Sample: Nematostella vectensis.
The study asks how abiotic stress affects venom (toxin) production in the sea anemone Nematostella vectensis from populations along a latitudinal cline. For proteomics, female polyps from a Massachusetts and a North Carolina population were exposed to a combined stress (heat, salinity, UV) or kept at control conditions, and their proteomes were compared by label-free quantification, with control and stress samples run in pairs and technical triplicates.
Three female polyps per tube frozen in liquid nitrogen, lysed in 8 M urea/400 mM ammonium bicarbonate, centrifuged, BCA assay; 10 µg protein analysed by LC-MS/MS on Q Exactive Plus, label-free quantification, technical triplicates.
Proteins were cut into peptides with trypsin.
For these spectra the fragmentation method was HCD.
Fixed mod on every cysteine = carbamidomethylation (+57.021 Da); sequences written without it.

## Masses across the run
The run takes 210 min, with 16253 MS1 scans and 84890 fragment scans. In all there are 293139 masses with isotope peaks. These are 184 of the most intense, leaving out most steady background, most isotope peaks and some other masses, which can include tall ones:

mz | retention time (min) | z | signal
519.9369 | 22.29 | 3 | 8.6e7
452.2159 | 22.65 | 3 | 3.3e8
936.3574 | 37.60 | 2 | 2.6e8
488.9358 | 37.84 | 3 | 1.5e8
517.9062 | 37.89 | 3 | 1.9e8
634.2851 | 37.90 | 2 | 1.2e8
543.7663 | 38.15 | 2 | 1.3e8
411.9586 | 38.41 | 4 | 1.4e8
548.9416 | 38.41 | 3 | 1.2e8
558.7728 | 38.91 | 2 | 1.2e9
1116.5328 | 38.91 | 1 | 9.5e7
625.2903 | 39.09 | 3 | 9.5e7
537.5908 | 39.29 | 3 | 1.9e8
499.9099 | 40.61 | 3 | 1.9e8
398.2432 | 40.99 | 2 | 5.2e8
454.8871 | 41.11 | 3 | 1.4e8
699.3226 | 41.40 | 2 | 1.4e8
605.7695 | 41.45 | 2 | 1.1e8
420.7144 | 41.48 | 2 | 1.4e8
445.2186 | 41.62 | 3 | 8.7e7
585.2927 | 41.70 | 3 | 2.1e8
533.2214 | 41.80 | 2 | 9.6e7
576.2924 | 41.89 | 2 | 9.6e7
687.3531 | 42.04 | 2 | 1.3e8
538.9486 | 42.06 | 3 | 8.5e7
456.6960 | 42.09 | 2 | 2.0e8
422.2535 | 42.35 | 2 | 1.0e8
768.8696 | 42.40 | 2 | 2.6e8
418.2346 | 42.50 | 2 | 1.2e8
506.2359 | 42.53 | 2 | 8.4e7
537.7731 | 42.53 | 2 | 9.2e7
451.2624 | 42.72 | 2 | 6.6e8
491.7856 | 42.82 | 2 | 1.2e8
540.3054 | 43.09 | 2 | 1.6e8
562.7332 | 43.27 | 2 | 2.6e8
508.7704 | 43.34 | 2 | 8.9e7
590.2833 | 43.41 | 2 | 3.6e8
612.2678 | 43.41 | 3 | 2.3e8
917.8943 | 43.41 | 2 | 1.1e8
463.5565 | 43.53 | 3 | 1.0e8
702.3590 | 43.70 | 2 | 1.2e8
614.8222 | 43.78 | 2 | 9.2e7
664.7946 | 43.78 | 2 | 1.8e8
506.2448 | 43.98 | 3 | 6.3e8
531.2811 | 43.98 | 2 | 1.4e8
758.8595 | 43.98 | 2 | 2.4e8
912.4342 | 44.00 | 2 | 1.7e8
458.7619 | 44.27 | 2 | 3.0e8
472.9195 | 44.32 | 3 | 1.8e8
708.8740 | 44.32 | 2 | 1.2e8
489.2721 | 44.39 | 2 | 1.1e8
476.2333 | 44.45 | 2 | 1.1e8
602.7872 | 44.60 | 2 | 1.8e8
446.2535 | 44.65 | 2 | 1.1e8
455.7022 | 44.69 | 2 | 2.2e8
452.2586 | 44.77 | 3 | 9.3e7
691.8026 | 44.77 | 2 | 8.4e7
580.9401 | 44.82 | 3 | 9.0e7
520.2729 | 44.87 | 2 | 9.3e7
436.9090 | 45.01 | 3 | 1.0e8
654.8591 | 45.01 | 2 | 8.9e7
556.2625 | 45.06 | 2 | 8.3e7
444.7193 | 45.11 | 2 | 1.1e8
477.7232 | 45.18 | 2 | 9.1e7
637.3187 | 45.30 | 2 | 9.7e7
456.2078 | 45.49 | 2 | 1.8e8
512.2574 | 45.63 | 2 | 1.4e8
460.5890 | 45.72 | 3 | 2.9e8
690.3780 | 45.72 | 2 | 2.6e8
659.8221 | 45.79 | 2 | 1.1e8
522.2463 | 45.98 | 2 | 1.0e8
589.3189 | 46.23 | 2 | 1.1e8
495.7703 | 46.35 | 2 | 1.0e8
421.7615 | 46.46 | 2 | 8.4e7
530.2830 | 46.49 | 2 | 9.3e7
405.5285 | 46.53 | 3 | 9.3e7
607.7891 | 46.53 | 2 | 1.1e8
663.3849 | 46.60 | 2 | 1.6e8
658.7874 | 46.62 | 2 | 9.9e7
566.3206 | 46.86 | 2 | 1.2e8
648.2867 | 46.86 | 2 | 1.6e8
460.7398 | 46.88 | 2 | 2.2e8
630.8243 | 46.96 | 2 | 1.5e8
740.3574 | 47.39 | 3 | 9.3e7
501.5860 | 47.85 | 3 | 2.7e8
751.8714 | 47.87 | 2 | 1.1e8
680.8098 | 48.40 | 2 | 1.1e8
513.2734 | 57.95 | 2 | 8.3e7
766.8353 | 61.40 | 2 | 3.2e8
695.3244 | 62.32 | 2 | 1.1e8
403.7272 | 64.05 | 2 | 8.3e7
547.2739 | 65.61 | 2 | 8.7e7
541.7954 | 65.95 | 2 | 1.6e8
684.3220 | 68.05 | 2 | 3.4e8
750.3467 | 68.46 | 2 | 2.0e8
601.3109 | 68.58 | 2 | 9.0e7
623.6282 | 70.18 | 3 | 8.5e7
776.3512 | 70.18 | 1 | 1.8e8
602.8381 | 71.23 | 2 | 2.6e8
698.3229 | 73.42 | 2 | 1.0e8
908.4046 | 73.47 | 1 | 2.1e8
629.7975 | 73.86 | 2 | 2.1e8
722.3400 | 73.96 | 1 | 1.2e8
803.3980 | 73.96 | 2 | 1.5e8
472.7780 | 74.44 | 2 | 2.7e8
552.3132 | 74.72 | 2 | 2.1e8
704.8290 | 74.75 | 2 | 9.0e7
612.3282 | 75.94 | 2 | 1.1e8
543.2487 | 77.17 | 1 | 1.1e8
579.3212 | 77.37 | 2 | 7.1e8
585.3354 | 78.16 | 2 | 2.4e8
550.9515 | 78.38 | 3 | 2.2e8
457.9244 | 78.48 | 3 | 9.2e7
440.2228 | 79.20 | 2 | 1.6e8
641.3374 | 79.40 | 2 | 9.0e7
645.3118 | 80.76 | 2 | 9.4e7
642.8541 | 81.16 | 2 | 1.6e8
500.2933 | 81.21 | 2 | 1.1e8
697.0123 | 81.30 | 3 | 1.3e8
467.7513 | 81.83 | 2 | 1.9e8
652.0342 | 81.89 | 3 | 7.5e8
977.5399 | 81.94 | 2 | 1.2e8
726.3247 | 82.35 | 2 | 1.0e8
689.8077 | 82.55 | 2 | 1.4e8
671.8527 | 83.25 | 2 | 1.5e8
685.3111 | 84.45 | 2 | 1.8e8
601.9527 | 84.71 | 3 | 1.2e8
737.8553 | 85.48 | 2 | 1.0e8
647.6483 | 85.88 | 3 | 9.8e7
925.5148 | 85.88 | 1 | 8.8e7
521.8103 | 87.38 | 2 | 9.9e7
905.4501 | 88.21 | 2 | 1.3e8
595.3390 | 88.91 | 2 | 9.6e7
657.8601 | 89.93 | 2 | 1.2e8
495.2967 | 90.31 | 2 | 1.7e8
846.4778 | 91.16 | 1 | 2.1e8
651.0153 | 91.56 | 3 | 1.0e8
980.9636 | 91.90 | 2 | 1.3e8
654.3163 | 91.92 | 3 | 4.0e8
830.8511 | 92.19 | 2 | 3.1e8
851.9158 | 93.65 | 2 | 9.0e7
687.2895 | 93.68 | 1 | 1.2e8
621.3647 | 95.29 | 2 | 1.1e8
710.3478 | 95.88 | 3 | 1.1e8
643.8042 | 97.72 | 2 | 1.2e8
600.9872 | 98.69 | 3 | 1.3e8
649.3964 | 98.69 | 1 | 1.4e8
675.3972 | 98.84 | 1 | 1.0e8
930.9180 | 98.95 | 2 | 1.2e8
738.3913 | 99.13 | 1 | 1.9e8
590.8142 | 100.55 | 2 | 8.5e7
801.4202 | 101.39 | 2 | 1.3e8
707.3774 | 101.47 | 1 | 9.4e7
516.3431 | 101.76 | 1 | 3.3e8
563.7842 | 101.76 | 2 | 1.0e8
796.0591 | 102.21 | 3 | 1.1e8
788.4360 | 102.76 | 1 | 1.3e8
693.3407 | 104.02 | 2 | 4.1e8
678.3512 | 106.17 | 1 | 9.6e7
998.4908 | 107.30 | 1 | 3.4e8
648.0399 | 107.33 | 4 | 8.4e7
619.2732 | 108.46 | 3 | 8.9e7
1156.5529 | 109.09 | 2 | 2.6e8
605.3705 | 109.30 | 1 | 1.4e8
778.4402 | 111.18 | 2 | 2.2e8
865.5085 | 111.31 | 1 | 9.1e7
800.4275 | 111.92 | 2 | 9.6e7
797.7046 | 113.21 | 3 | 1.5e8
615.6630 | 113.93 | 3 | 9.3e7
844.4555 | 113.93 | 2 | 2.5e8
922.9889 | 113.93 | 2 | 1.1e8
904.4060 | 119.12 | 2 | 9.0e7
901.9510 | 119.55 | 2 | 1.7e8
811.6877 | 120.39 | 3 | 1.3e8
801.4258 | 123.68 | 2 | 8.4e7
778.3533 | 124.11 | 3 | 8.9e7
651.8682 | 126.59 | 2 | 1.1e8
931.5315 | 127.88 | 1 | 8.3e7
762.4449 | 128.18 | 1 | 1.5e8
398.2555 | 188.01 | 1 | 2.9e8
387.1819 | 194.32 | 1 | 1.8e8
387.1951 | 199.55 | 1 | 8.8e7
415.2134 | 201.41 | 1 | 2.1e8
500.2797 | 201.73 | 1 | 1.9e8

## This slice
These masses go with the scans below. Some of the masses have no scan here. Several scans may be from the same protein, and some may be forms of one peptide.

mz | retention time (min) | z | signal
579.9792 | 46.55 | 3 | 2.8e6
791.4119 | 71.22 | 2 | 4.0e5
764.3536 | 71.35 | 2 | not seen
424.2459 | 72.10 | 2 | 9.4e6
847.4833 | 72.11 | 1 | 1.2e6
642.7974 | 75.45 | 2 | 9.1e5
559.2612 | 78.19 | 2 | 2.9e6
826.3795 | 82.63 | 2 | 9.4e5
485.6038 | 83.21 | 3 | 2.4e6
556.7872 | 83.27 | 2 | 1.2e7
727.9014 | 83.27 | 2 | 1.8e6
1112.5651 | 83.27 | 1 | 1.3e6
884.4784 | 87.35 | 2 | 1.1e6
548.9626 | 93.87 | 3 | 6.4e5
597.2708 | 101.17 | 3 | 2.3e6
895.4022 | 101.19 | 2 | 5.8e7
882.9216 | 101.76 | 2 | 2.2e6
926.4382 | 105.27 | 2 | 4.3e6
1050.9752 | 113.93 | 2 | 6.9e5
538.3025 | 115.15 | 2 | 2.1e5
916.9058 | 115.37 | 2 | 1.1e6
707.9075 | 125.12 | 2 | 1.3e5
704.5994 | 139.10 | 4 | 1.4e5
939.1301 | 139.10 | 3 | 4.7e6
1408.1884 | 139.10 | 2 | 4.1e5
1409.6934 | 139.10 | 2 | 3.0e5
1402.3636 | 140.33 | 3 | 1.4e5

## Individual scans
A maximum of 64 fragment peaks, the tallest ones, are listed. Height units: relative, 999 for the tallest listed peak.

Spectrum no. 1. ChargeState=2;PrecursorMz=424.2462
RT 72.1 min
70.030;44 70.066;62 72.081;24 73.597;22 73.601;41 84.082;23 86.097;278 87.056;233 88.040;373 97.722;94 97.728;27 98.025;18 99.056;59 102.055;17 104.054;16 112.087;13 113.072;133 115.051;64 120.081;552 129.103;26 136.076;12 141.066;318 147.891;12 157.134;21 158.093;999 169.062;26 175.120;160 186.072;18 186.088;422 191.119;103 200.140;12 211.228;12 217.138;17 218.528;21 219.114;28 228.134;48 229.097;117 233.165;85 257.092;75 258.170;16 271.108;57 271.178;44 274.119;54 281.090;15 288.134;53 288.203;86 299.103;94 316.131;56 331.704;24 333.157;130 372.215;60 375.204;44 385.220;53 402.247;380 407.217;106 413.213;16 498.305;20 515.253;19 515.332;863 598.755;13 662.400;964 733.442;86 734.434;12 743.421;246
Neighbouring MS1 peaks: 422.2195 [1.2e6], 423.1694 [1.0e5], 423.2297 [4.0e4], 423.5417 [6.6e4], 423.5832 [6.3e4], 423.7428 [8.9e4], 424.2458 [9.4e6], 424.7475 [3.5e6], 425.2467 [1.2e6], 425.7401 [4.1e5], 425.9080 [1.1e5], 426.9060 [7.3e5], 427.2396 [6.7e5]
Peptide: NAFLNIR (99%)
Protein: ZP domain-containing protein (NEMVEDRAFT_v1g204835, A7S0C8)
Peak labels: Imm-L/I 86.10, a1+ 87.06, Imm-R-NH3 112.09, Imm-F 120.08, a2+ 158.09, b2-NH3+ 169.06, y1+ 175.12, b2+ 186.09, int(AF-CO) 191.12, int(LN-CO) 200.14, int(AF) 219.11, int(LN) 228.13, y4++ 258.17, y2-NH3+ 271.18, y2+ 288.20, b3-NH3+ 316.13, y5++ 331.70, b3+ 333.16, int(FLN) 375.20, y3-NH3+ 385.22, y3+ 402.25, y4-NH3+ 498.31, y4+ 515.33, y5+ 662.40, y6+ 733.44

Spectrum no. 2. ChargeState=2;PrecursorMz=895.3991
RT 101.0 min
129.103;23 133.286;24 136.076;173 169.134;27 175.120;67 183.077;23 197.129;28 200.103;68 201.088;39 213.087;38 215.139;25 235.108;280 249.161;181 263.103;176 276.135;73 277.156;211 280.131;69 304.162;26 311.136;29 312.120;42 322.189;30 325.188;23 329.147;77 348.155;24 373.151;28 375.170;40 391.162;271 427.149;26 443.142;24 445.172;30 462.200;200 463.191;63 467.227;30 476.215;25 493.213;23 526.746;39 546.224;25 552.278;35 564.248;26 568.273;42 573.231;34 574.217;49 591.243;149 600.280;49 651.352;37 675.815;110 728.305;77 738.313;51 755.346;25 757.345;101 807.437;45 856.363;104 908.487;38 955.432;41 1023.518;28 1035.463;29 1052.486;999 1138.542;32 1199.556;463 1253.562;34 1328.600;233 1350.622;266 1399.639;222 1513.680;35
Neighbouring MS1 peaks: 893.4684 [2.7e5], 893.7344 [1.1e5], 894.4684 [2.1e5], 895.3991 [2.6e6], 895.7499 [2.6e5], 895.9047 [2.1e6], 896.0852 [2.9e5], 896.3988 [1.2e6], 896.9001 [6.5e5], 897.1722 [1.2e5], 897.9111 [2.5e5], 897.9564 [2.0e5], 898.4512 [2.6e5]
Peptide: DFQAEFPVQCTYER (99%)
Protein: ZP domain-containing protein (NEMVEDRAFT_v1g204835, A7S0C8)
Peak labels: Imm-Y 136.08, int(PV-CO) 169.13, y1+ 175.12, int(AE-H2O) 183.08, int(PV) 197.13, int(QA) 200.10, int(AE) 201.09, a2+ 235.11, b2+ 263.10, int(FQ) 276.14, y2+ 304.16, int(QAE-H2O) 311.14, int(PVQ) 325.19, int(QAE) 329.15, int(AEF) 348.16, b3-H2O+ 373.15, b3+ 391.16, b4-NH3+ 445.17, b4+ 462.20, y3+ 467.23, int(FQAE) 476.22, y8++ 526.75, y4+ 568.27, b5-H2O+ 573.23, b5-NH3+ 574.22, b5+ 591.24, y9++ 600.28, y5+ 728.31, b6+ 738.31, y12-H2O++ 755.35, y6+ 856.36, y7+ 955.43, y8-NH3+ 1035.46, y8+ 1052.49, y9+ 1199.56, y10+ 1328.60, y11+ 1399.64

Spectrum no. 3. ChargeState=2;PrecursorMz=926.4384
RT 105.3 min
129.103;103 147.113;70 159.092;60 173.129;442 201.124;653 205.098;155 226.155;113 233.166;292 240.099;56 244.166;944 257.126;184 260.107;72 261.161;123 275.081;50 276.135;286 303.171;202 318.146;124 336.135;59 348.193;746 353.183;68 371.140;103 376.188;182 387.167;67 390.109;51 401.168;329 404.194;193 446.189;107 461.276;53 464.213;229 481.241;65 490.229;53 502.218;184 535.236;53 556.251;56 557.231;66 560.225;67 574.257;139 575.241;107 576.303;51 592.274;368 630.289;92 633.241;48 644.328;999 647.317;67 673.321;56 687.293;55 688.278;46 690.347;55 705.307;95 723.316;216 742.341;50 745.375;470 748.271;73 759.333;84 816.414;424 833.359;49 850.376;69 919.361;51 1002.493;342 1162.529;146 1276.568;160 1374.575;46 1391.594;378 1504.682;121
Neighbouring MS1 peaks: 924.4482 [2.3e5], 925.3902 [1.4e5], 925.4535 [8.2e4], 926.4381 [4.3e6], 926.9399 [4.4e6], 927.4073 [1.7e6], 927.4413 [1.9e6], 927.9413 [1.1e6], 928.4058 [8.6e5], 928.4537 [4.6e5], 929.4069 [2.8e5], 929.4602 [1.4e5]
Peptide: SLFIDNCWATPTSDPK (99%)
Protein: ZP domain-containing protein (NEMVEDRAFT_v1g204835, A7S0C8)
Peak labels: y1-H2O+ 129.10, y1+ 147.11, Imm-W 159.09, a2+ 173.13, b2+ 201.12, y2-H2O+ 226.16, int(LF-CO) 233.17, y2+ 244.17, int(LF) 261.16, int(NC) 275.08, b3+ 348.19, int(FID) 376.19, int(DNC) 390.11, int(PTSD) 401.17, b4+ 461.28, int(FIDN) 490.23, b5+ 576.30, y6+ 644.33, b6-NH3+ 673.32, y12-H2O++ 687.29, b6+ 690.35, y7+ 745.38, y8+ 816.41, b7-NH3+ 833.36, b7+ 850.38, y9+ 1002.49, y10+ 1162.53, y11+ 1276.57, y12-NH3+ 1374.58, y12+ 1391.59, y13+ 1504.68

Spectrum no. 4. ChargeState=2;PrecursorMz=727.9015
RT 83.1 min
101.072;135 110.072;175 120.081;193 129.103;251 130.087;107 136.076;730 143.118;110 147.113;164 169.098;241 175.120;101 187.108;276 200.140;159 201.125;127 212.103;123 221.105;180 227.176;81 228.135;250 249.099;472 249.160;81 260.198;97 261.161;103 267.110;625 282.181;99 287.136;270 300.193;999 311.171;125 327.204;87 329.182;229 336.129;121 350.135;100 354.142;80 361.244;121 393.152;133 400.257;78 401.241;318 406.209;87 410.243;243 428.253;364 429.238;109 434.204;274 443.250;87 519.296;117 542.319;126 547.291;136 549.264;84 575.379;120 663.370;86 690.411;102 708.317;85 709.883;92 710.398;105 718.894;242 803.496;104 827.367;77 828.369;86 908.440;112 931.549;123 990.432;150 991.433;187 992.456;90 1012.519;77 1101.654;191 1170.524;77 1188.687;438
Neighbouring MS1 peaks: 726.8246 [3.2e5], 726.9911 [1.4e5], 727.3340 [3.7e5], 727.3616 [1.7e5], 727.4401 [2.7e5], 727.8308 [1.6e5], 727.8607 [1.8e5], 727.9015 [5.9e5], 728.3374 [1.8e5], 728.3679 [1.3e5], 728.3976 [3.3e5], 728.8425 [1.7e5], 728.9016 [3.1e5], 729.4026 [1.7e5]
Peptide: EHSGLQLDTLTLK (99%)
Protein: ZP domain-containing protein (NEMVEDRAFT_v1g204835, A7S0C8)
Peak labels: Imm-Q 101.07, Imm-H 110.07, y1-H2O+ 129.10, y1-NH3+ 130.09, y1+ 147.11, b2-H2O+ 249.10, y2+ 260.20, b2+ 267.11, b3-H2O+ 336.13, b3+ 354.14, y3+ 361.24, b4-H2O+ 393.15, int(LDTL) 443.25, y5+ 575.38, y6+ 690.41, p-H2O++ 718.89, y7+ 803.50, y8+ 931.55, y10+ 1101.65, y11+ 1188.69

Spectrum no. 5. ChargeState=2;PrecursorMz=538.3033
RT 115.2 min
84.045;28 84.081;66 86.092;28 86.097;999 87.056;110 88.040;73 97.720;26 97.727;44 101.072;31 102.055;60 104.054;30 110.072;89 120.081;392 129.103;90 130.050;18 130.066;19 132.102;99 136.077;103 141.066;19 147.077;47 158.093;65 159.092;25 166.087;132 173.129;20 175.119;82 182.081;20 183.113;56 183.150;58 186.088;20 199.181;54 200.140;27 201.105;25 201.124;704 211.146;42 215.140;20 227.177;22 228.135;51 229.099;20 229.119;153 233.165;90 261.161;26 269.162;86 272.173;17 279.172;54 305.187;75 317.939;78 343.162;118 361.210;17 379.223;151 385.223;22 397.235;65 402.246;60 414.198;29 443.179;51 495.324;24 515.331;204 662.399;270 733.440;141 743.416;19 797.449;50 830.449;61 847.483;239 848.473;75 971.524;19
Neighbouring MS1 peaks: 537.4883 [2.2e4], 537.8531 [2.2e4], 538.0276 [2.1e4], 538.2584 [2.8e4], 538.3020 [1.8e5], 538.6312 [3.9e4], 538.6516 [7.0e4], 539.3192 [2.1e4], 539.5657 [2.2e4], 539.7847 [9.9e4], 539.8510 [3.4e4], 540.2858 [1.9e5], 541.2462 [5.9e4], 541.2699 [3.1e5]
Compared with scan 1, the neutral mass is about 228.11 Da heavier. The peaks in common include that scan's y1+, y3+, y4+, y5+ and y6+. Moved by the same mass: scan 1's b2+ to 414.20 (b4+ here).
Peptide: DLNAFLNIR (99%)
Protein: ZP domain-containing protein (NEMVEDRAFT_v1g204835, A7S0C8)
Peak labels: Imm-L/I 86.10, Imm-N 87.06, a1+ 88.04, Imm-F 120.08, y1-NH3+ 158.09, y1+ 175.12, int(NA) 186.09, int(LN-CO) 200.14, a2+ 201.12, int(LN) 228.14, b2+ 229.12, int(FL-CO) 233.17, int(FL) 261.16, b3+ 343.16, y3-NH3+ 385.22, y3+ 402.25, b4+ 414.20, y4+ 515.33, y5+ 662.40, y6+ 733.44, y7-NH3+ 830.45, y7+ 847.48

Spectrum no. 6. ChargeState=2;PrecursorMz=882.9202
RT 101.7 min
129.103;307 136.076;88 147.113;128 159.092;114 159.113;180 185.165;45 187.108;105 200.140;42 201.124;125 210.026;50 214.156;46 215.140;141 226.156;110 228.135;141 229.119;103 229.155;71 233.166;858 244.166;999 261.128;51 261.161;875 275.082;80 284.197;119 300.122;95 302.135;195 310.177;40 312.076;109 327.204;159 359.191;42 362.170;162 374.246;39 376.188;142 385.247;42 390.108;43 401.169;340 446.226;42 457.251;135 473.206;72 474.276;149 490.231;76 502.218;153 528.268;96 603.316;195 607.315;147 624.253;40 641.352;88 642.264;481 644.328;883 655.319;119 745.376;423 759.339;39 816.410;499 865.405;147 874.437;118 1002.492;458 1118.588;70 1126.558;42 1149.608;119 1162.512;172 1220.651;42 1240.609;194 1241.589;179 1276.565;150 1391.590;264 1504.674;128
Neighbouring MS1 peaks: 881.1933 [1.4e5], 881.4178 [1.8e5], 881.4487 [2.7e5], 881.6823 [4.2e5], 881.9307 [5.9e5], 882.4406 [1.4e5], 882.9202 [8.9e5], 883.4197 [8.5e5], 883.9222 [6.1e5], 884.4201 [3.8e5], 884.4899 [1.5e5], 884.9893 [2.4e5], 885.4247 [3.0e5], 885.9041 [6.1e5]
Compared with scan 3, the neutral mass is about 87.04 Da lighter. The peaks in common include scan 3's y2+, y6+, y7+, y8+, y9+, y11+, y12+ and y13+. Moved by the same mass: that scan's b3+ to 261.16 (b2+ here), b4+ to 374.25 (b3+ here), b6+ to 603.32 (b5+ here).
Peptide: LFIDNCWATPTSDPK (99%)
Protein: ZP domain-containing protein (NEMVEDRAFT_v1g204835, A7S0C8)
Peak labels: y1-H2O+ 129.10, y1+ 147.11, Imm-W 159.09, int(ID-CO) 201.12, y2-H2O+ 226.16, int(ID) 229.12, a2+ 233.17, y2+ 244.17, b2+ 261.16, int(NC) 275.08, int(SDP) 300.12, y3+ 359.19, b3+ 374.25, int(FID) 376.19, int(DNC) 390.11, int(PTSD) 401.17, y4+ 446.23, int(FIDN) 490.23, b5+ 603.32, y6+ 644.33, y7+ 745.38, y8+ 816.41, y9+ 1002.49, y11+ 1276.57, y12+ 1391.59, y13+ 1504.67

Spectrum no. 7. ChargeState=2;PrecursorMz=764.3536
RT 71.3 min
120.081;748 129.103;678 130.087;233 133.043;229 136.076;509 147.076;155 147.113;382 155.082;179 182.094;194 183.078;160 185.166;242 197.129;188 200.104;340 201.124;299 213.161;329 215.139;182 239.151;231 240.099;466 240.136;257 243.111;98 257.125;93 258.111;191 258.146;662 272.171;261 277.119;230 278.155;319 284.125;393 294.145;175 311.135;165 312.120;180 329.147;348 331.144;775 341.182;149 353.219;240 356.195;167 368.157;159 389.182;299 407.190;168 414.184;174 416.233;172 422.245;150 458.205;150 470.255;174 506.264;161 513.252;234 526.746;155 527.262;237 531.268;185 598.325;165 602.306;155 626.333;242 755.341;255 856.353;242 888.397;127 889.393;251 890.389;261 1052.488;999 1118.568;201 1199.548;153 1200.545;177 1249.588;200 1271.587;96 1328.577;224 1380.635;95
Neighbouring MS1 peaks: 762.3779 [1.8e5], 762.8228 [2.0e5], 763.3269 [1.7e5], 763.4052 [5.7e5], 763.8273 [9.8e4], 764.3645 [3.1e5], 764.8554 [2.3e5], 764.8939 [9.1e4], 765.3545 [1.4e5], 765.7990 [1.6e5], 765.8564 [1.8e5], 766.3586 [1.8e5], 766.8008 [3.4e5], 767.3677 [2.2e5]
Compared with scan 2, the neutral mass is about 262.09 Da lighter. The peaks in common include that scan's y6+, y8+, y8++, y9+ and y10+. Moved by the same mass: scan 2's b4+ to 200.10 (b2+ here), b5+ to 329.15 (b3+ here).
Peptide: QAEFPVQCTYER (70%); none of these (30%)
Protein: ZP domain-containing protein (NEMVEDRAFT_v1g204835, A7S0C8), if the peptide is right
Peak labels: Imm-F 120.08, Imm-C(cam) 133.04, Imm-Y 136.08, b2-H2O+ 182.09, b2-NH3+ 183.08, b2+ 200.10, b3-H2O+ 311.14, b3-NH3+ 312.12, b3+ 329.15, b4-H2O+ 458.21, y8++ 526.75, p-H2O++ 755.34, y6+ 856.35, y8+ 1052.49, y9+ 1199.55, y9+ isotope 1200.55, y10+ 1328.58

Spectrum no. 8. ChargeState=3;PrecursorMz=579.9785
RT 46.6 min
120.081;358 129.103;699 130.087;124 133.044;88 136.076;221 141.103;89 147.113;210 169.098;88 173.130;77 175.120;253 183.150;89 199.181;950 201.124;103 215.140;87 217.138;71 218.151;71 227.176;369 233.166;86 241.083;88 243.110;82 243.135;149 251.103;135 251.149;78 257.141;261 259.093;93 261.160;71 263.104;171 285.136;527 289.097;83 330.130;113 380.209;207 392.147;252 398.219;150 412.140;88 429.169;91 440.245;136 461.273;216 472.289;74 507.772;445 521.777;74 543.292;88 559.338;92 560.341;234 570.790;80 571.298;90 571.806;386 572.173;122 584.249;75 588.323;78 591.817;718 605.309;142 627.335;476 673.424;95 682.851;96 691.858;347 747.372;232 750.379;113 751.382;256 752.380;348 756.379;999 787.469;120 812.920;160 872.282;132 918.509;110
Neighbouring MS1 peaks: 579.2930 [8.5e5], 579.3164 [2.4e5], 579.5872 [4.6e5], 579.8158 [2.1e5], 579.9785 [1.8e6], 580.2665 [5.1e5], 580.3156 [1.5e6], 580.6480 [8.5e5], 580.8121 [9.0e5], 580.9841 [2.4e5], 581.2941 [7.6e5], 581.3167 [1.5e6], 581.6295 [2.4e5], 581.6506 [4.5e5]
Peptide: IIEEAPAPGVSDEVRR (99%)
Protein: Methylcrotonoyl-CoA carboxylase subunit alpha, mitochondrial (NEMVEDRAFT_v1g162924, A7RUP0)
Peak labels: y1+ 175.12, a2+ 199.18, b2+ 227.18, int(EEA) 330.13, y9++ 507.77, y10++ 543.29, y4+ 559.34, y11++ 591.82, y12++ 627.34, y13-H2O++ 682.85, y13++ 691.86, y14-H2O++ 747.37, y14++ 756.38, y15++ 812.92

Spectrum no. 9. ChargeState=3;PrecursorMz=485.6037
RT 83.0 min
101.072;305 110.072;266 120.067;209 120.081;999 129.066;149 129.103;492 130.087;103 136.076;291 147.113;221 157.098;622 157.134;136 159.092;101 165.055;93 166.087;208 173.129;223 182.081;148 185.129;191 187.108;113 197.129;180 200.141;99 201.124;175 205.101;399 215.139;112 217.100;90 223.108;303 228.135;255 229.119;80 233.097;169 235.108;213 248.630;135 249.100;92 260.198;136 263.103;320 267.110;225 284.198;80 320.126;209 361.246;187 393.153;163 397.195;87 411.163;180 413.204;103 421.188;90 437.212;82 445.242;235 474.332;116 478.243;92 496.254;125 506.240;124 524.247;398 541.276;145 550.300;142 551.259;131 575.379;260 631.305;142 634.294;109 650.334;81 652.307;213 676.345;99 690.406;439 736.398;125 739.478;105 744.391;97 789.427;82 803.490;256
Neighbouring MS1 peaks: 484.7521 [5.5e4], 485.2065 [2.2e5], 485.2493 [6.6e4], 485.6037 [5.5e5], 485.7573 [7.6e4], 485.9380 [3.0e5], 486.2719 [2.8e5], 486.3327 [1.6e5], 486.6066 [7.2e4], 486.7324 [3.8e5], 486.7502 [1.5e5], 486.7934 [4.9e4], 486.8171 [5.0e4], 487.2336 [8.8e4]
Same neutral mass as scan 4, in a different charge state and at about the same time. Recurring here: scan 4's b2+, y1+, y2+, y3+, y5+, y6+ and y7+.
Peptide: EHSGLQLDTLTLK (99%)
Protein: ZP domain-containing protein (NEMVEDRAFT_v1g204835, A7S0C8)
Peak labels: Imm-Q 101.07, Imm-H 110.07, y1-H2O+ 129.10, y1-NH3+ 130.09, y1+ 147.11, b2-H2O+ 249.10, y2+ 260.20, b2+ 267.11, y3+ 361.25, b4-H2O+ 393.15, b4+ 411.16, y4+ 474.33, a5+ 496.25, b5-H2O+ 506.24, b5+ 524.25, y5+ 575.38, b6-H2O+ 634.29, b6+ 652.31, y6+ 690.41, y7+ 803.49

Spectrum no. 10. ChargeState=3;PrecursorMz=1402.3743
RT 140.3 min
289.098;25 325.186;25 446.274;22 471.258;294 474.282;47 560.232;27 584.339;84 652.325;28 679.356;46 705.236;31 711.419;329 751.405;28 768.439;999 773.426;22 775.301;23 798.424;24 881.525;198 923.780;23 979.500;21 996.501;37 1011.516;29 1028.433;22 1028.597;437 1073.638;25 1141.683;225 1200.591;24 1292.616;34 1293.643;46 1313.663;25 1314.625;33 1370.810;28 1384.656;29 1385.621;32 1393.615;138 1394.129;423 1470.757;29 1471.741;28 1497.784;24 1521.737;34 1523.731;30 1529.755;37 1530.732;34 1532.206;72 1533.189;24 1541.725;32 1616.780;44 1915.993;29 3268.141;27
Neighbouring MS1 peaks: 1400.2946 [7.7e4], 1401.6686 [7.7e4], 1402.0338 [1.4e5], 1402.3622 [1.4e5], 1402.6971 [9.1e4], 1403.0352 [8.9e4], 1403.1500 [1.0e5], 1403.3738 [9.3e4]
Peptide: TGAQAIHPGYGFLSESPEFADLCQEENIIFIGPPASAIR isolated at M+2 (50%); TGAQAIHPGYGFLSESPEFADLCQEEN[Deamidated]IIFIGPPASAIR isolated at M+1 (25%); TGAQAIHPGYGFLSESPEFADLCQ[Deamidated]EENIIFIGPPASAIR isolated at M+1 (10%)
A deamidated peptide is hard to tell from a heavier isotope of the unmodified one.
Protein: Methylcrotonoyl-CoA carboxylase subunit alpha, mitochondrial (NEMVEDRAFT_v1g162924, A7RUP0)
Peak labels, assuming the first: int(CQ) 289.10, y4+ 446.27, b7+ 679.36, y7+ 711.42, y8-NH3+ 751.41, y8+ 768.44, y9+ 881.53, b10+ 996.50, y10+ 1028.60, y11+ 1141.68, b12+ 1200.59, b13+ 1313.66, b15+ 1529.76, b16+ 1616.78

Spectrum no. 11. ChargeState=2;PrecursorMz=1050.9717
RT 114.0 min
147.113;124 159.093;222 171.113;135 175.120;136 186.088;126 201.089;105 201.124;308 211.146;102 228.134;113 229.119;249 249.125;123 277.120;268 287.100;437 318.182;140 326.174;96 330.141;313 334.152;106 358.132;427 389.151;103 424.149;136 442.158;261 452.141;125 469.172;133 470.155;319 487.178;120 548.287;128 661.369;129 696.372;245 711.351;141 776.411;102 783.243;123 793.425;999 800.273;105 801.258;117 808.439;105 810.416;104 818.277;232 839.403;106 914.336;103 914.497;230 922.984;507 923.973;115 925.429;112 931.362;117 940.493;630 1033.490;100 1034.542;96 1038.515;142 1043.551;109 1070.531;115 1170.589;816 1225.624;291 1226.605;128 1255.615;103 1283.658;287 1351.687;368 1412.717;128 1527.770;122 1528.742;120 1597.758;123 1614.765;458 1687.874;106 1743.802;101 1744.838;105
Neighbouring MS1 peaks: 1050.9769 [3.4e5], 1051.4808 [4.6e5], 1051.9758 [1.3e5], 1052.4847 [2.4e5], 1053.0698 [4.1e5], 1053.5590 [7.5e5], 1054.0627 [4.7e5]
Peptide: GDNAESDEITEFPHVVDLN (90%)
Protein: ZP domain-containing protein (NEMVEDRAFT_v1g204835, A7S0C8)
Peak labels: int(NA) 186.09, int(AE) 201.09, y2-H2O+ 228.13, y2-NH3+ 229.12, int(EF-CO) 249.13, int(EF) 277.12, b3+ 287.10, a4+ 330.14, b4+ 358.13, b5-H2O+ 469.17, b5-NH3+ 470.16, b5+ 487.18, int(PHVVD) 548.29, int(PHVVDL) 661.37, y6+ 696.37, y7+ 793.43, b8-H2O+ 800.27, b8-NH3+ 801.26, b8+ 818.28, b9-NH3+ 914.34, b9+ 931.36, y8+ 940.49, y10+ 1170.59, y11+ 1283.66, y12+ 1412.72, y14-NH3+ 1597.76, y14+ 1614.77, y15+ 1743.80

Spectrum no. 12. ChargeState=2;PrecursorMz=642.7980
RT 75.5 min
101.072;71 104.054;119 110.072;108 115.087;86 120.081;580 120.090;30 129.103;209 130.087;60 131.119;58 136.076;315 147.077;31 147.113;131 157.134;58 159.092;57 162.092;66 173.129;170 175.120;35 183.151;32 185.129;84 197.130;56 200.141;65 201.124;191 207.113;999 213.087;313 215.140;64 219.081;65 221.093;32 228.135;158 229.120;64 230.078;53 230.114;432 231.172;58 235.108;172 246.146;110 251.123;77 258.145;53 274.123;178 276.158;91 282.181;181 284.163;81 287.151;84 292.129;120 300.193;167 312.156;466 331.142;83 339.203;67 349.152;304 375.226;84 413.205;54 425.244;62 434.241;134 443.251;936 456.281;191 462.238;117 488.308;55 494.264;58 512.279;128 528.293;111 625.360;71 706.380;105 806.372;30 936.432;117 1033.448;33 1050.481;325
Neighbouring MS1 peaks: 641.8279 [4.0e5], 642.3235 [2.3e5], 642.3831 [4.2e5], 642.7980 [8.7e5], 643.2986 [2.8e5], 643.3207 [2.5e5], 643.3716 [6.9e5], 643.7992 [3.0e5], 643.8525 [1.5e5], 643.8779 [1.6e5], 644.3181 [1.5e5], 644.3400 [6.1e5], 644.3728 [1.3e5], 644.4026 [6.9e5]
Peptide: SFNDDSMLVEK (99%)
Protein: Methylcrotonoyl-CoA carboxylase subunit alpha, mitochondrial (NEMVEDRAFT_v1g162924, A7RUP0)
Peak labels: Imm-M 104.05, Imm-F 120.08, y1-H2O+ 129.10, y1-NH3+ 130.09, y1+ 147.11, a2+ 207.11, b2+ 235.11, y2-H2O+ 258.15, y2+ 276.16, b3-H2O+ 331.14, b3+ 349.15, y3+ 375.23, y4+ 488.31, y6+ 706.38, y8+ 936.43, y9-NH3+ 1033.45, y9+ 1050.48

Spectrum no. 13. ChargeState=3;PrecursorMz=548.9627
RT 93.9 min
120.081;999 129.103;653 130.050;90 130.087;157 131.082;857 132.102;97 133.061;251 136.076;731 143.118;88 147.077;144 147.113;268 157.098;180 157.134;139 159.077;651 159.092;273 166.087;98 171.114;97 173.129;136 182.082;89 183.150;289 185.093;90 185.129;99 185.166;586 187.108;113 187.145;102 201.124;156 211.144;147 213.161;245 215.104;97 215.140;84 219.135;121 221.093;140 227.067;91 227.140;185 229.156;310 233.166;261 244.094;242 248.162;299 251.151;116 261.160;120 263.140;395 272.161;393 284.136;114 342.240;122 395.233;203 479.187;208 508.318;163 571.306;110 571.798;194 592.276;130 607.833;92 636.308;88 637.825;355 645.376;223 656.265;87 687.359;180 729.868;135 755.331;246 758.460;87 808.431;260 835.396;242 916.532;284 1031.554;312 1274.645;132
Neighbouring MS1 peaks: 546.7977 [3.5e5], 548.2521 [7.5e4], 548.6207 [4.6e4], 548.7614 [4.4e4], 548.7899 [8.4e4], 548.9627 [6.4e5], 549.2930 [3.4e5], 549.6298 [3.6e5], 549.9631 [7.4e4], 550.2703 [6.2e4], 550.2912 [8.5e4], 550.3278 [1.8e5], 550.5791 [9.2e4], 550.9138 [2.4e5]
Peptide: SALVDQDGTLHLFTK (99%)
Protein: Methylcrotonoyl-CoA carboxylase subunit alpha, mitochondrial (NEMVEDRAFT_v1g162924, A7RUP0)
Peak labels: Imm-F 120.08, y1-H2O+ 129.10, y1-NH3+ 130.09, a2+ 131.08, y1+ 147.11, int(AL-CO) 157.13, b2+ 159.08, int(AL) 185.13, int(LV-CO) 185.17, int(VD-CO) 187.11, int(TL-CO) 187.15, int(LV) 213.16, int(VD) 215.10, int(TL) 215.14, int(LF-CO) 233.17, int(DQ) 244.09, y2+ 248.16, int(LH) 251.15, int(LF) 261.16, b3+ 272.16, y3+ 395.23, y4+ 508.32, y10-H2O++ 571.31, y10-NH3++ 571.80, y11++ 637.83, y5+ 645.38, y12++ 687.36, y6+ 758.46, y8+ 916.53, y9+ 1031.55, y11+ 1274.65

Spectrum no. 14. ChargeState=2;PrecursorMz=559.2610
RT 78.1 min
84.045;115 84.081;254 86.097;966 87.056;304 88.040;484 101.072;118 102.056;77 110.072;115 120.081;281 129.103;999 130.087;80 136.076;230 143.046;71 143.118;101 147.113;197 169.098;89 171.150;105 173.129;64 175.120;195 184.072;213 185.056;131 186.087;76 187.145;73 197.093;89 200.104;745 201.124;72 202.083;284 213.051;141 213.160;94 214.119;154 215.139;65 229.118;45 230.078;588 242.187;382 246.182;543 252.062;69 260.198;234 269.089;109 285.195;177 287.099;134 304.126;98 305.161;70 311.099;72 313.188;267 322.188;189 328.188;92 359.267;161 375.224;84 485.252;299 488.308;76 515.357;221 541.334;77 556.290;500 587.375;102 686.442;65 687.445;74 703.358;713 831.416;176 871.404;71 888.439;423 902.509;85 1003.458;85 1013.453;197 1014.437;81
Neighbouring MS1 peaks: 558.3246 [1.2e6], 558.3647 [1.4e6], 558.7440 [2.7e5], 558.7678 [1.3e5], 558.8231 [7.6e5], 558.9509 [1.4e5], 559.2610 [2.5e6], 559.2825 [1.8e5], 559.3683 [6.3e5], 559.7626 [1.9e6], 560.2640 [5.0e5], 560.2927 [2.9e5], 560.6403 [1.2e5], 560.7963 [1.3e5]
Peptide: NDGQFAYFR (99%)
Protein: ZP domain-containing protein (NEMVEDRAFT_v1g204835, A7S0C8)
Peak labels: Imm-Q-NH3 84.05, a1+ 87.06, Imm-D 88.04, Imm-Q 101.07, Imm-F 120.08, Imm-Y 136.08, y1+ 175.12, a2+ 202.08, b2-NH3+ 213.05, b2+ 230.08, b3-H2O+ 269.09, b3+ 287.10, y2-NH3+ 305.16, y2+ 322.19, y3+ 485.25, y4+ 556.29, y5+ 703.36, y6+ 831.42, y7-NH3+ 871.40, y7+ 888.44, y8+ 1003.46
Likely co-fragmented peptide: VNDTVVIDIK, charge 2, m/z 558.32; its peaks: y1+ 147.11, b2+ 214.12, y2+ 260.20, y3+ 375.22, y4+ 488.31, y5+ 587.38, y6+ 686.44

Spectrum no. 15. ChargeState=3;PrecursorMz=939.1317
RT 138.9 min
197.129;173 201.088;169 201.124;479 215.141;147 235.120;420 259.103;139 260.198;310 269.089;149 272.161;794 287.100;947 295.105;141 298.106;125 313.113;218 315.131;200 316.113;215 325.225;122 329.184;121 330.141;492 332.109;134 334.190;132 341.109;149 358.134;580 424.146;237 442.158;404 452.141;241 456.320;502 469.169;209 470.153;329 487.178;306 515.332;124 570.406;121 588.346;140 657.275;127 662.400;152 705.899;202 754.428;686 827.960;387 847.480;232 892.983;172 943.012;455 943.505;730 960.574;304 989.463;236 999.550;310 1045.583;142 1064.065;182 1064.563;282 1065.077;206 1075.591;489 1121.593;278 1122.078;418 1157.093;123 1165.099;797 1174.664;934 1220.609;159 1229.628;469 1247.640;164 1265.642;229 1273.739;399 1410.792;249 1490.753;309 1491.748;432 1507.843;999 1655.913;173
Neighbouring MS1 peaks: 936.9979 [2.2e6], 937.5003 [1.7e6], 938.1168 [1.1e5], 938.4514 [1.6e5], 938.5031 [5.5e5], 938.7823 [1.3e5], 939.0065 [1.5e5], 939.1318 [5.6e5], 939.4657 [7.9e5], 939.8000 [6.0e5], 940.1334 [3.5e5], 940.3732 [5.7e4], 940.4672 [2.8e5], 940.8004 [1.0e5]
Relative to scan 11, this peptide measures about 714.44 Da heavier. Shared peaks include that scan's b3+, b4+ and b5+. Shifted by that mass: that scan's y6+ to 1410.79 (y12+ here), y7+ to 1507.84 (y13+ here).
Peptide: GDNAESDEITEFPHVVDLNAFLNIR (99%)
Protein: ZP domain-containing protein (NEMVEDRAFT_v1g204835, A7S0C8)
Peak labels: int(IT-H2O) 197.13, int(AE) 201.09, int(IT) 215.14, int(PH) 235.12, a3+ 259.10, b3-H2O+ 269.09, b3+ 287.10, int(NAE) 315.13, a4+ 330.14, int(ESD) 332.11, int(PHV) 334.19, b4-NH3+ 341.11, b4+ 358.13, b5-H2O+ 469.17, b5-NH3+ 470.15, b5+ 487.18, y4+ 515.33, y5+ 662.40, y12++ 705.90, y13++ 754.43, y14++ 827.96, y7+ 847.48, y16++ 943.01, y16++ isotope 943.51, y8+ 960.57, y17++ 999.55, y18++ 1064.07, y18++ isotope 1064.56, y9+ 1075.59, y19++ 1121.59, y20++ 1165.10, y10+ 1174.66, y21-H2O++ 1220.61, y21++ 1229.63, y11+ 1273.74, y12+ 1410.79, y13+ 1507.84

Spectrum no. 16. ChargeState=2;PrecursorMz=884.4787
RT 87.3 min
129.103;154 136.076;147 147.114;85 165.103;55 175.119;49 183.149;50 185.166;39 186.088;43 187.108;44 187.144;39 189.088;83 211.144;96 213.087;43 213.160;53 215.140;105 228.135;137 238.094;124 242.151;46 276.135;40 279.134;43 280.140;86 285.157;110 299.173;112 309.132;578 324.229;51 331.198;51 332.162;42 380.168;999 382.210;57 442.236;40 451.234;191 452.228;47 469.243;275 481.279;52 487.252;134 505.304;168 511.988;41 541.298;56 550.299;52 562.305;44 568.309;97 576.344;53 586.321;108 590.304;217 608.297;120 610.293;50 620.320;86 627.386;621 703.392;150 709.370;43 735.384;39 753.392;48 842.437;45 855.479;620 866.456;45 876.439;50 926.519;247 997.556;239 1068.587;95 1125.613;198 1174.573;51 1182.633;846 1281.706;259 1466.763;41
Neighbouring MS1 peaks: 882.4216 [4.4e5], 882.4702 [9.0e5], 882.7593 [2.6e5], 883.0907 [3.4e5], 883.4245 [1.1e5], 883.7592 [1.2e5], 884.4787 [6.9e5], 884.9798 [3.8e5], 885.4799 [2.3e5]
Peptide: STLGGAVGGAAAPMPGNIVK (99%)
Protein: Methylcrotonoyl-CoA carboxylase subunit alpha, mitochondrial (NEMVEDRAFT_v1g162924, A7RUP0)
Peak labels: y1-H2O+ 129.10, y1+ 147.11, int(IV-CO) 185.17, int(GGA) 186.09, int(TL-CO) 187.14, b2+ 189.09, int(IV) 213.16, int(TL) 215.14, int(NI) 228.14, int(GNI) 285.16, int(LGGA) 299.17, int(PGNI) 382.21, b6-H2O+ 469.24, int(PGNIV) 481.28, b6+ 487.25, b7-H2O+ 568.31, b7+ 586.32, y6+ 627.39, b10-H2O+ 753.39, b11+ 842.44, y8+ 855.48, y9+ 926.52, y10+ 997.56, y11+ 1068.59, y12+ 1125.61, y13+ 1182.63, y14+ 1281.71

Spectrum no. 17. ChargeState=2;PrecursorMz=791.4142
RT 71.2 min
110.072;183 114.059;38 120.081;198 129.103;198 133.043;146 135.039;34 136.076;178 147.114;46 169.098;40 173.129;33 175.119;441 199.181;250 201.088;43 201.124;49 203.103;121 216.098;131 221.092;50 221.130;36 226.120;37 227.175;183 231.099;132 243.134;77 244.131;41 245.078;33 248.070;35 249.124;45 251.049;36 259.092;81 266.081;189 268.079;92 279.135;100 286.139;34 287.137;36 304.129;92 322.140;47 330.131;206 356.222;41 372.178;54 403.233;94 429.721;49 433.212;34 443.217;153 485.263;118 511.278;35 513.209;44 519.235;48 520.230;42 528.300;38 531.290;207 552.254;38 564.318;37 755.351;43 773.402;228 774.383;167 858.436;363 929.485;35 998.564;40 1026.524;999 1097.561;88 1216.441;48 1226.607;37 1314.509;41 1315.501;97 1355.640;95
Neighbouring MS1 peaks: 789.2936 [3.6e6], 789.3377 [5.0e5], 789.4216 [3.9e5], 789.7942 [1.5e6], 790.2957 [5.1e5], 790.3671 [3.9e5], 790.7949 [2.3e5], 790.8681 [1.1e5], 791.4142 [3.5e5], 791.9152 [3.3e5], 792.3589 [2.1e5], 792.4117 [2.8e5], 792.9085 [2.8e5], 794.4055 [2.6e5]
Compared with scan 8, this peptide measures about 156.10 Da lighter. Shared peaks include that scan's b2+ and y1+. Moved by the same mass, divided by the ion's charge: scan 8's y4+ to 403.23 (y3+ here), y9++ to 429.72 (y8++ here).
Peptide: IIEEAPAPGVSDEVR (99%)
Protein: Methylcrotonoyl-CoA carboxylase subunit alpha, mitochondrial (NEMVEDRAFT_v1g162924, A7RUP0)
Peak labels: y1+ 175.12, a2+ 199.18, int(APG) 226.12, b2+ 227.18, int(GVS) 244.13, int(EEA) 330.13, b3+ 356.22, int(IEE) 372.18, y3+ 403.23, y8++ 429.72, int(IEEA) 443.22, b4+ 485.26, y8+ 858.44, y10+ 1026.52, y11+ 1097.56, y12+ 1226.61, y13+ 1355.64

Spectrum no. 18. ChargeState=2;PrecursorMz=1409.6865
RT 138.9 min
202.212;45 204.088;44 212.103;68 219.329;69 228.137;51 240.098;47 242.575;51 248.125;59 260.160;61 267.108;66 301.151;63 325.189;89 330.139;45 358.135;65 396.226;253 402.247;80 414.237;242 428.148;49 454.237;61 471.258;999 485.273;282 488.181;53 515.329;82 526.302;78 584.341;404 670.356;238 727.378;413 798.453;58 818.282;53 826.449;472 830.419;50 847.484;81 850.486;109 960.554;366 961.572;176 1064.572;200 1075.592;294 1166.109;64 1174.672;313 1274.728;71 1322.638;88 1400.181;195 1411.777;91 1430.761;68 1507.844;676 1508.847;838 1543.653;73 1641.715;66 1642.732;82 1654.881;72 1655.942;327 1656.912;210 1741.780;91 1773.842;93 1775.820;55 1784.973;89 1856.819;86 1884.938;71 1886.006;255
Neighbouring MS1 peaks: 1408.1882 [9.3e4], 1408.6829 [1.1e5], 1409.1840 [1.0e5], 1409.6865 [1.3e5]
Peptide: GDNAESDEITEFPHVVDLNAFLNIR isolated at M+3 (90%)
Protein: ZP domain-containing protein (NEMVEDRAFT_v1g204835, A7S0C8)
Peak labels: a4+ 330.14, b4+ 358.14, y3+ 402.25, y4+ 515.33, b8+ 818.28, y7+ 847.48, y8+ 960.55, y9+ 1075.59, y10+ 1174.67, y13+ 1507.84, y13+ isotope 1508.85, b15+ 1641.72, b15+ isotope 1642.73, y14+ 1654.88

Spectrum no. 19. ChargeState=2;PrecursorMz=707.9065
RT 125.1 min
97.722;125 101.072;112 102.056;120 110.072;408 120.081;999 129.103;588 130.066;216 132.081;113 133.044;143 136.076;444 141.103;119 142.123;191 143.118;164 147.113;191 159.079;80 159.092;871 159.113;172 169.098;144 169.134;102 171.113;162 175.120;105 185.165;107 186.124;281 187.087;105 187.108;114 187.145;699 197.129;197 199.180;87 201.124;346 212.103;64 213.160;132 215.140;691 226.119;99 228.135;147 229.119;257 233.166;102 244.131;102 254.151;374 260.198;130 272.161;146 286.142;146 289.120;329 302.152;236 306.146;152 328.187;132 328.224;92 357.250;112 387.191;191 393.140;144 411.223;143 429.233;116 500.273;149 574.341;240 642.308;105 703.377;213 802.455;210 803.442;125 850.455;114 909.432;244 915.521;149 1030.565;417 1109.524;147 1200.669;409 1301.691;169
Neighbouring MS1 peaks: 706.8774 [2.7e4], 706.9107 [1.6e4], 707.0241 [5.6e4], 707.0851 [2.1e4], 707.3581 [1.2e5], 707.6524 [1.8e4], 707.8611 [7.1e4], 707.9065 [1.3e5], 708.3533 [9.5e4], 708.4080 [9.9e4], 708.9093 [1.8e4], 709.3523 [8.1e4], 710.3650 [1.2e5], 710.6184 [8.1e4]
Peptide: ITGLDLVEWQLK (99%)
Protein: Methylcrotonoyl-CoA carboxylase subunit alpha, mitochondrial (NEMVEDRAFT_v1g162924, A7RUP0)
Peak labels: Imm-Q 101.07, Imm-E 102.06, y1-H2O+ 129.10, y1+ 147.11, Imm-W 159.09, a2+ 187.15, b2-H2O+ 197.13, b2+ 215.14, b3-H2O+ 254.15, y2+ 260.20, b3+ 272.16, int(GLD) 286.14, int(DLV) 328.19, int(TGLD) 387.19, b5+ 500.27, y4+ 574.34, y5+ 703.38, y6+ 802.46, y7+ 915.52, y8+ 1030.57, y10+ 1200.67

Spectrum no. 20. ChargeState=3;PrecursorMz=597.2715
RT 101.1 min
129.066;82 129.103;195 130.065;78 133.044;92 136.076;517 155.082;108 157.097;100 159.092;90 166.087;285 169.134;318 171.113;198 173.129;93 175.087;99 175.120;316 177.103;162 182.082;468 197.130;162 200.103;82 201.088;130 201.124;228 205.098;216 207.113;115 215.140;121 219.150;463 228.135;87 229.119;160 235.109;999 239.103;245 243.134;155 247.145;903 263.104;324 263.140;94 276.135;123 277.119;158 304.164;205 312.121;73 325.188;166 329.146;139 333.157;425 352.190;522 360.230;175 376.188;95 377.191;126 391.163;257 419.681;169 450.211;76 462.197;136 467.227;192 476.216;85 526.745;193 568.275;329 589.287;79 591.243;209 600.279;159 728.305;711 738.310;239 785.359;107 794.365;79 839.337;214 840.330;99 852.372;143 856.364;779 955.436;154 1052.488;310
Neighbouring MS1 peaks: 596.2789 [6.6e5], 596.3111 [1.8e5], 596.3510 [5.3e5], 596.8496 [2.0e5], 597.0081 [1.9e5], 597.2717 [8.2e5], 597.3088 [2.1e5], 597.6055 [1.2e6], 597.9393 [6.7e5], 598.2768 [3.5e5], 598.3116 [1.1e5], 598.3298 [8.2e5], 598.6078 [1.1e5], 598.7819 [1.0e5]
The same neutral mass as scan 2, at another charge and at about the same time. Recurring here: that scan's y3+, y4+, y5+, y6+, y7+, y8+, y8++ and y9++.
Peptide: DFQAEFPVQCTYER (99%)
Protein: ZP domain-containing protein (NEMVEDRAFT_v1g204835, A7S0C8)
Peak labels: Imm-C(cam) 133.04, Imm-Y 136.08, int(PV-CO) 169.13, y1+ 175.12, int(PV) 197.13, int(QA) 200.10, int(AE) 201.09, int(VQ) 228.14, a2+ 235.11, b2+ 263.10, int(FQ) 276.14, int(EF) 277.12, y2+ 304.16, int(PVQ) 325.19, int(QAE) 329.15, b3+ 391.16, y6-H2O++ 419.68, b4+ 462.20, y3+ 467.23, int(FQAE) 476.22, y8++ 526.75, y4+ 568.28, b5+ 591.24, y9++ 600.28, y5+ 728.31, b6+ 738.31, y6-NH3+ 839.34, y6+ 856.36, y7+ 955.44, y8+ 1052.49

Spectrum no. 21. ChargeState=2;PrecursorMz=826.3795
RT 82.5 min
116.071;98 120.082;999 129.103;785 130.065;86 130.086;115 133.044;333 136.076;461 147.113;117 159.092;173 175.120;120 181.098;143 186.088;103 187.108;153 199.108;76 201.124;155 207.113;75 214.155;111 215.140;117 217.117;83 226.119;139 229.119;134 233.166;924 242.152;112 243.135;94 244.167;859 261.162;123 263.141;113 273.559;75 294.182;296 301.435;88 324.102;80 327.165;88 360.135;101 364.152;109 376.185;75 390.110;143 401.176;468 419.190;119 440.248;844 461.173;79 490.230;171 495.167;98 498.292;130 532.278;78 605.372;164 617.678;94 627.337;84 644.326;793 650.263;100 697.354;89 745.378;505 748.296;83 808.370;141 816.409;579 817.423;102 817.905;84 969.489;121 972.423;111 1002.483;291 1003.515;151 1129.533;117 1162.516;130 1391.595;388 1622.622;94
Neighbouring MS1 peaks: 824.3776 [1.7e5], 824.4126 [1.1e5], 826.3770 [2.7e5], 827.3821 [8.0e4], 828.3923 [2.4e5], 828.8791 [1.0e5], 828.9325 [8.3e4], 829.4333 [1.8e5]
Against scan 6, this peptide measures about 113.08 Da lighter. The peaks in common include that scan's y1+, y2+, y6+, y7+, y8+, y9+ and y12+. Moved by the same mass: scan 6's b3+ to 261.16 (b2+ here), b5+ to 490.23 (b4+ here).
Peptide: FIDNCWATPTSDPK (99%)
Protein: ZP domain-containing protein (NEMVEDRAFT_v1g204835, A7S0C8)
Peak labels: Imm-F 120.08, y1-H2O+ 129.10, y1-NH3+ 130.09, Imm-C(cam) 133.04, y1+ 147.11, Imm-W 159.09, int(TP-H2O) 181.10, int(TP) 199.11, int(ID-CO) 201.12, int(ID) 229.12, a2+ 233.17, y2+ 244.17, b2+ 261.16, b3+ 376.19, int(DNC) 390.11, b4+ 490.23, y6+ 644.33, b5+ 650.26, y7+ 745.38, y8+ 816.41, y9+ 1002.48, y10+ 1162.52, y12+ 1391.60

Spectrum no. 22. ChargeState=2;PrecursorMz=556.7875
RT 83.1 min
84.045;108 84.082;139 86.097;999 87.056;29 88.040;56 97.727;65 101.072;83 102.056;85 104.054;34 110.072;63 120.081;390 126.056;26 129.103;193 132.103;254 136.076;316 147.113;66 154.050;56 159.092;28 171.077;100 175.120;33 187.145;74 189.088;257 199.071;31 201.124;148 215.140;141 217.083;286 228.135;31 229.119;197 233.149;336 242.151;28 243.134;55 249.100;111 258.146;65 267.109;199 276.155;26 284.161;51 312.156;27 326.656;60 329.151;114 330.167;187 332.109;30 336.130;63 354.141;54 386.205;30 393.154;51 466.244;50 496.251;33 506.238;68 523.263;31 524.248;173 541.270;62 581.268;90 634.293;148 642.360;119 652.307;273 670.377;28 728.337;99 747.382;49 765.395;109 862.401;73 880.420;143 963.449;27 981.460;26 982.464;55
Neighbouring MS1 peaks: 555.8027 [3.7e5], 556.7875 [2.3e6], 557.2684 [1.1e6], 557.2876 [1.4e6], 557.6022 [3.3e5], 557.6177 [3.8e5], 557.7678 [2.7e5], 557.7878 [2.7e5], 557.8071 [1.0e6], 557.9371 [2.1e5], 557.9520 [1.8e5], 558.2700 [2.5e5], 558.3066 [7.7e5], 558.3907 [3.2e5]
Relative to scan 4, the neutral mass is about 342.23 Da lighter. The two peak together, so the shorter may have broken off the longer in the ion source. Shared peaks include scan 4's b2+ and b3+. Moved by the same mass: scan 4's y5+ to 233.15 (y2+ here).
Peptide: EHSGLQLDTL (99%)
Protein: ZP domain-containing protein (NEMVEDRAFT_v1g204835, A7S0C8)
Peak labels: Imm-E-H2O 84.05, Imm-L/I 86.10, Imm-D 88.04, Imm-Q 101.07, a1+ 102.06, Imm-H 110.07, y1+ 132.10, int(DT-CO) 189.09, int(DT-H2O) 199.07, int(LD-CO) 201.12, y2-H2O+ 215.14, int(DT) 217.08, int(LD) 229.12, y2+ 233.15, int(LQ) 242.15, b2-H2O+ 249.10, int(SGL) 258.15, b2+ 267.11, b6++ 326.66, y3-H2O+ 330.17, b3-H2O+ 336.13, b3+ 354.14, int(SGLQ) 386.21, b4-H2O+ 393.15, a5+ 496.25, b5-H2O+ 506.24, b5+ 524.25, b6-H2O+ 634.29, b6+ 652.31, b7-H2O+ 747.38, b7+ 765.40, b8-H2O+ 862.40, b8+ 880.42, b9-H2O+ 963.45, b9+ 981.46

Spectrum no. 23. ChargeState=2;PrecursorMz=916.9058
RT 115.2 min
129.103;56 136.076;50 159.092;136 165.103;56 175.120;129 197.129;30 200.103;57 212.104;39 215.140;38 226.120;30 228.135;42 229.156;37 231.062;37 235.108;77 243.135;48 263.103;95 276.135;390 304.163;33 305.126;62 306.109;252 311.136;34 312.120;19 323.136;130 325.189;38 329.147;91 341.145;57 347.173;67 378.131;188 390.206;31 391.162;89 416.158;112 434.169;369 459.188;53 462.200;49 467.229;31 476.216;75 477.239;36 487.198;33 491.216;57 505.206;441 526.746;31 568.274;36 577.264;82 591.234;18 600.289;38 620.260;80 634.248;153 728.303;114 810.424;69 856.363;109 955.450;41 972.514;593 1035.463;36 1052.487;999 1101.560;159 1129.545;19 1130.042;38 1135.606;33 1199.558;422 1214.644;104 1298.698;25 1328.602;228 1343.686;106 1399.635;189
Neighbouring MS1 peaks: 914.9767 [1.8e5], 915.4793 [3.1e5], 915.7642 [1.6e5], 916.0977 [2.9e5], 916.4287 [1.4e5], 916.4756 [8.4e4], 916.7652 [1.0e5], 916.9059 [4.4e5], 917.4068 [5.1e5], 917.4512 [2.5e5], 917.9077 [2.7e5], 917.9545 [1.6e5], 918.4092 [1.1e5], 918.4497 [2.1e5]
Relative to scan 20, this peptide measures about 43.00 Da heavier. The peaks in common include that scan's y1+, y2+, y3+, y4+, y5+, y6+, y8+ and y8++. Shifted by that mass: scan 20's b2+ to 306.11, b3+ to 434.17, b4+ to 505.21, b5+ to 634.25.
Peptide: [Carbamyl]-DFQAEFPVQCTYER (85%); none of these (15%)
Protein: ZP domain-containing protein (NEMVEDRAFT_v1g204835, A7S0C8)
Peak labels: Imm-Y 136.08, y1+ 175.12, int(PV) 197.13, int(QA) 200.10, int(VQ) 228.14, int(FQ) 276.14, y2+ 304.16, b2+ 306.11, int(QAE-H2O) 311.14, int(PVQ) 325.19, int(QAE) 329.15, int(FQA) 347.17, b3-H2O+ 416.16, b3+ 434.17, y3+ 467.23, int(FQAE) 476.22, b4-H2O+ 487.20, b4+ 505.21, y8++ 526.75, y4+ 568.27, b5+ 634.25, y5+ 728.30, y6+ 856.36, y8-NH3+ 1035.46, y8+ 1052.49, y9+ 1199.56, y10+ 1328.60, y11+ 1399.64

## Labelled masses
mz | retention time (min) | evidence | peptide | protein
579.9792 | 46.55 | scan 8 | IIEEAPAPGVSDEVRR | Methylcrotonoyl-CoA carboxylase subunit alpha, mitochondrial (A7RUP0)
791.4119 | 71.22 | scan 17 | IIEEAPAPGVSDEVR | Methylcrotonoyl-CoA carboxylase subunit alpha, mitochondrial (A7RUP0)
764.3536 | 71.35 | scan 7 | QAEFPVQCTYER (uncertain) | ZP domain-containing protein (A7S0C8), if the peptide is right
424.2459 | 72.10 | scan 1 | NAFLNIR | ZP domain-containing protein (A7S0C8)
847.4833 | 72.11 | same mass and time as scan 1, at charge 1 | NAFLNIR | ZP domain-containing protein (A7S0C8)
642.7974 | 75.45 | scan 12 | SFNDDSMLVEK | Methylcrotonoyl-CoA carboxylase subunit alpha, mitochondrial (A7RUP0)
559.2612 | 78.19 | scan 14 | NDGQFAYFR | ZP domain-containing protein (A7S0C8)
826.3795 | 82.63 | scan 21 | FIDNCWATPTSDPK | ZP domain-containing protein (A7S0C8)
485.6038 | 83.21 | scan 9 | EHSGLQLDTLTLK | ZP domain-containing protein (A7S0C8)
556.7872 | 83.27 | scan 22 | EHSGLQLDTL | ZP domain-containing protein (A7S0C8)
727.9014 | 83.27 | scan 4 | EHSGLQLDTLTLK | ZP domain-containing protein (A7S0C8)
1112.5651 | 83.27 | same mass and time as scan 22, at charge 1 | EHSGLQLDTL | ZP domain-containing protein (A7S0C8)
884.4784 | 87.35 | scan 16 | STLGGAVGGAAAPMPGNIVK | Methylcrotonoyl-CoA carboxylase subunit alpha, mitochondrial (A7RUP0)
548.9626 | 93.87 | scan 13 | SALVDQDGTLHLFTK | Methylcrotonoyl-CoA carboxylase subunit alpha, mitochondrial (A7RUP0)
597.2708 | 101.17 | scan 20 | DFQAEFPVQCTYER | ZP domain-containing protein (A7S0C8)
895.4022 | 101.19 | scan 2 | DFQAEFPVQCTYER | ZP domain-containing protein (A7S0C8)
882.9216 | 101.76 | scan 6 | LFIDNCWATPTSDPK | ZP domain-containing protein (A7S0C8)
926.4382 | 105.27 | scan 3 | SLFIDNCWATPTSDPK | ZP domain-containing protein (A7S0C8)
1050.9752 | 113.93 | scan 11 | GDNAESDEITEFPHVVDLN | ZP domain-containing protein (A7S0C8)
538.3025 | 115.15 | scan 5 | DLNAFLNIR | ZP domain-containing protein (A7S0C8)
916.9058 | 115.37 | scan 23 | [Carbamyl]-DFQAEFPVQCTYER | ZP domain-containing protein (A7S0C8)
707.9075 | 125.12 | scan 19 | ITGLDLVEWQLK | Methylcrotonoyl-CoA carboxylase subunit alpha, mitochondrial (A7RUP0)
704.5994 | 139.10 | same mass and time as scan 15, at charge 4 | GDNAESDEITEFPHVVDLNAFLNIR | ZP domain-containing protein (A7S0C8)
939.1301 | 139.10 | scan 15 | GDNAESDEITEFPHVVDLNAFLNIR | ZP domain-containing protein (A7S0C8)
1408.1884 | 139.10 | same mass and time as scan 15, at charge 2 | GDNAESDEITEFPHVVDLNAFLNIR | ZP domain-containing protein (A7S0C8)
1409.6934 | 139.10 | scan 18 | GDNAESDEITEFPHVVDLNAFLNIR isolated at M+3 | ZP domain-containing protein (A7S0C8)
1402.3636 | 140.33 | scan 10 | TGAQAIHPGYGFLSESPEFADLCQEENIIFIGPPASAIR isolated at M+2 (uncertain) | Methylcrotonoyl-CoA carboxylase subunit alpha, mitochondrial (A7RUP0)

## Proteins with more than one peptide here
- Scans 1, 2, 3, 4, 5, 6, 9, 11, 14, 15, 18, 20, 21, 22 and 23: 11 peptides of ZP domain-containing protein (NEMVEDRAFT_v1g204835, A7S0C8). These scans cover residues 84-96, 105-113, 152-165, 200-224 and 235-250 of its 411 residues. Scan 7 may belong here too.
- Scans 8, 10, 12, 13, 16, 17 and 19: 7 peptides of Methylcrotonoyl-CoA carboxylase subunit alpha, mitochondrial (NEMVEDRAFT_v1g162924, A7RUP0). These scans cover residues 106-144, 224-234, 271-286, 336-347, 595-609 and 625-644 of its 711 residues.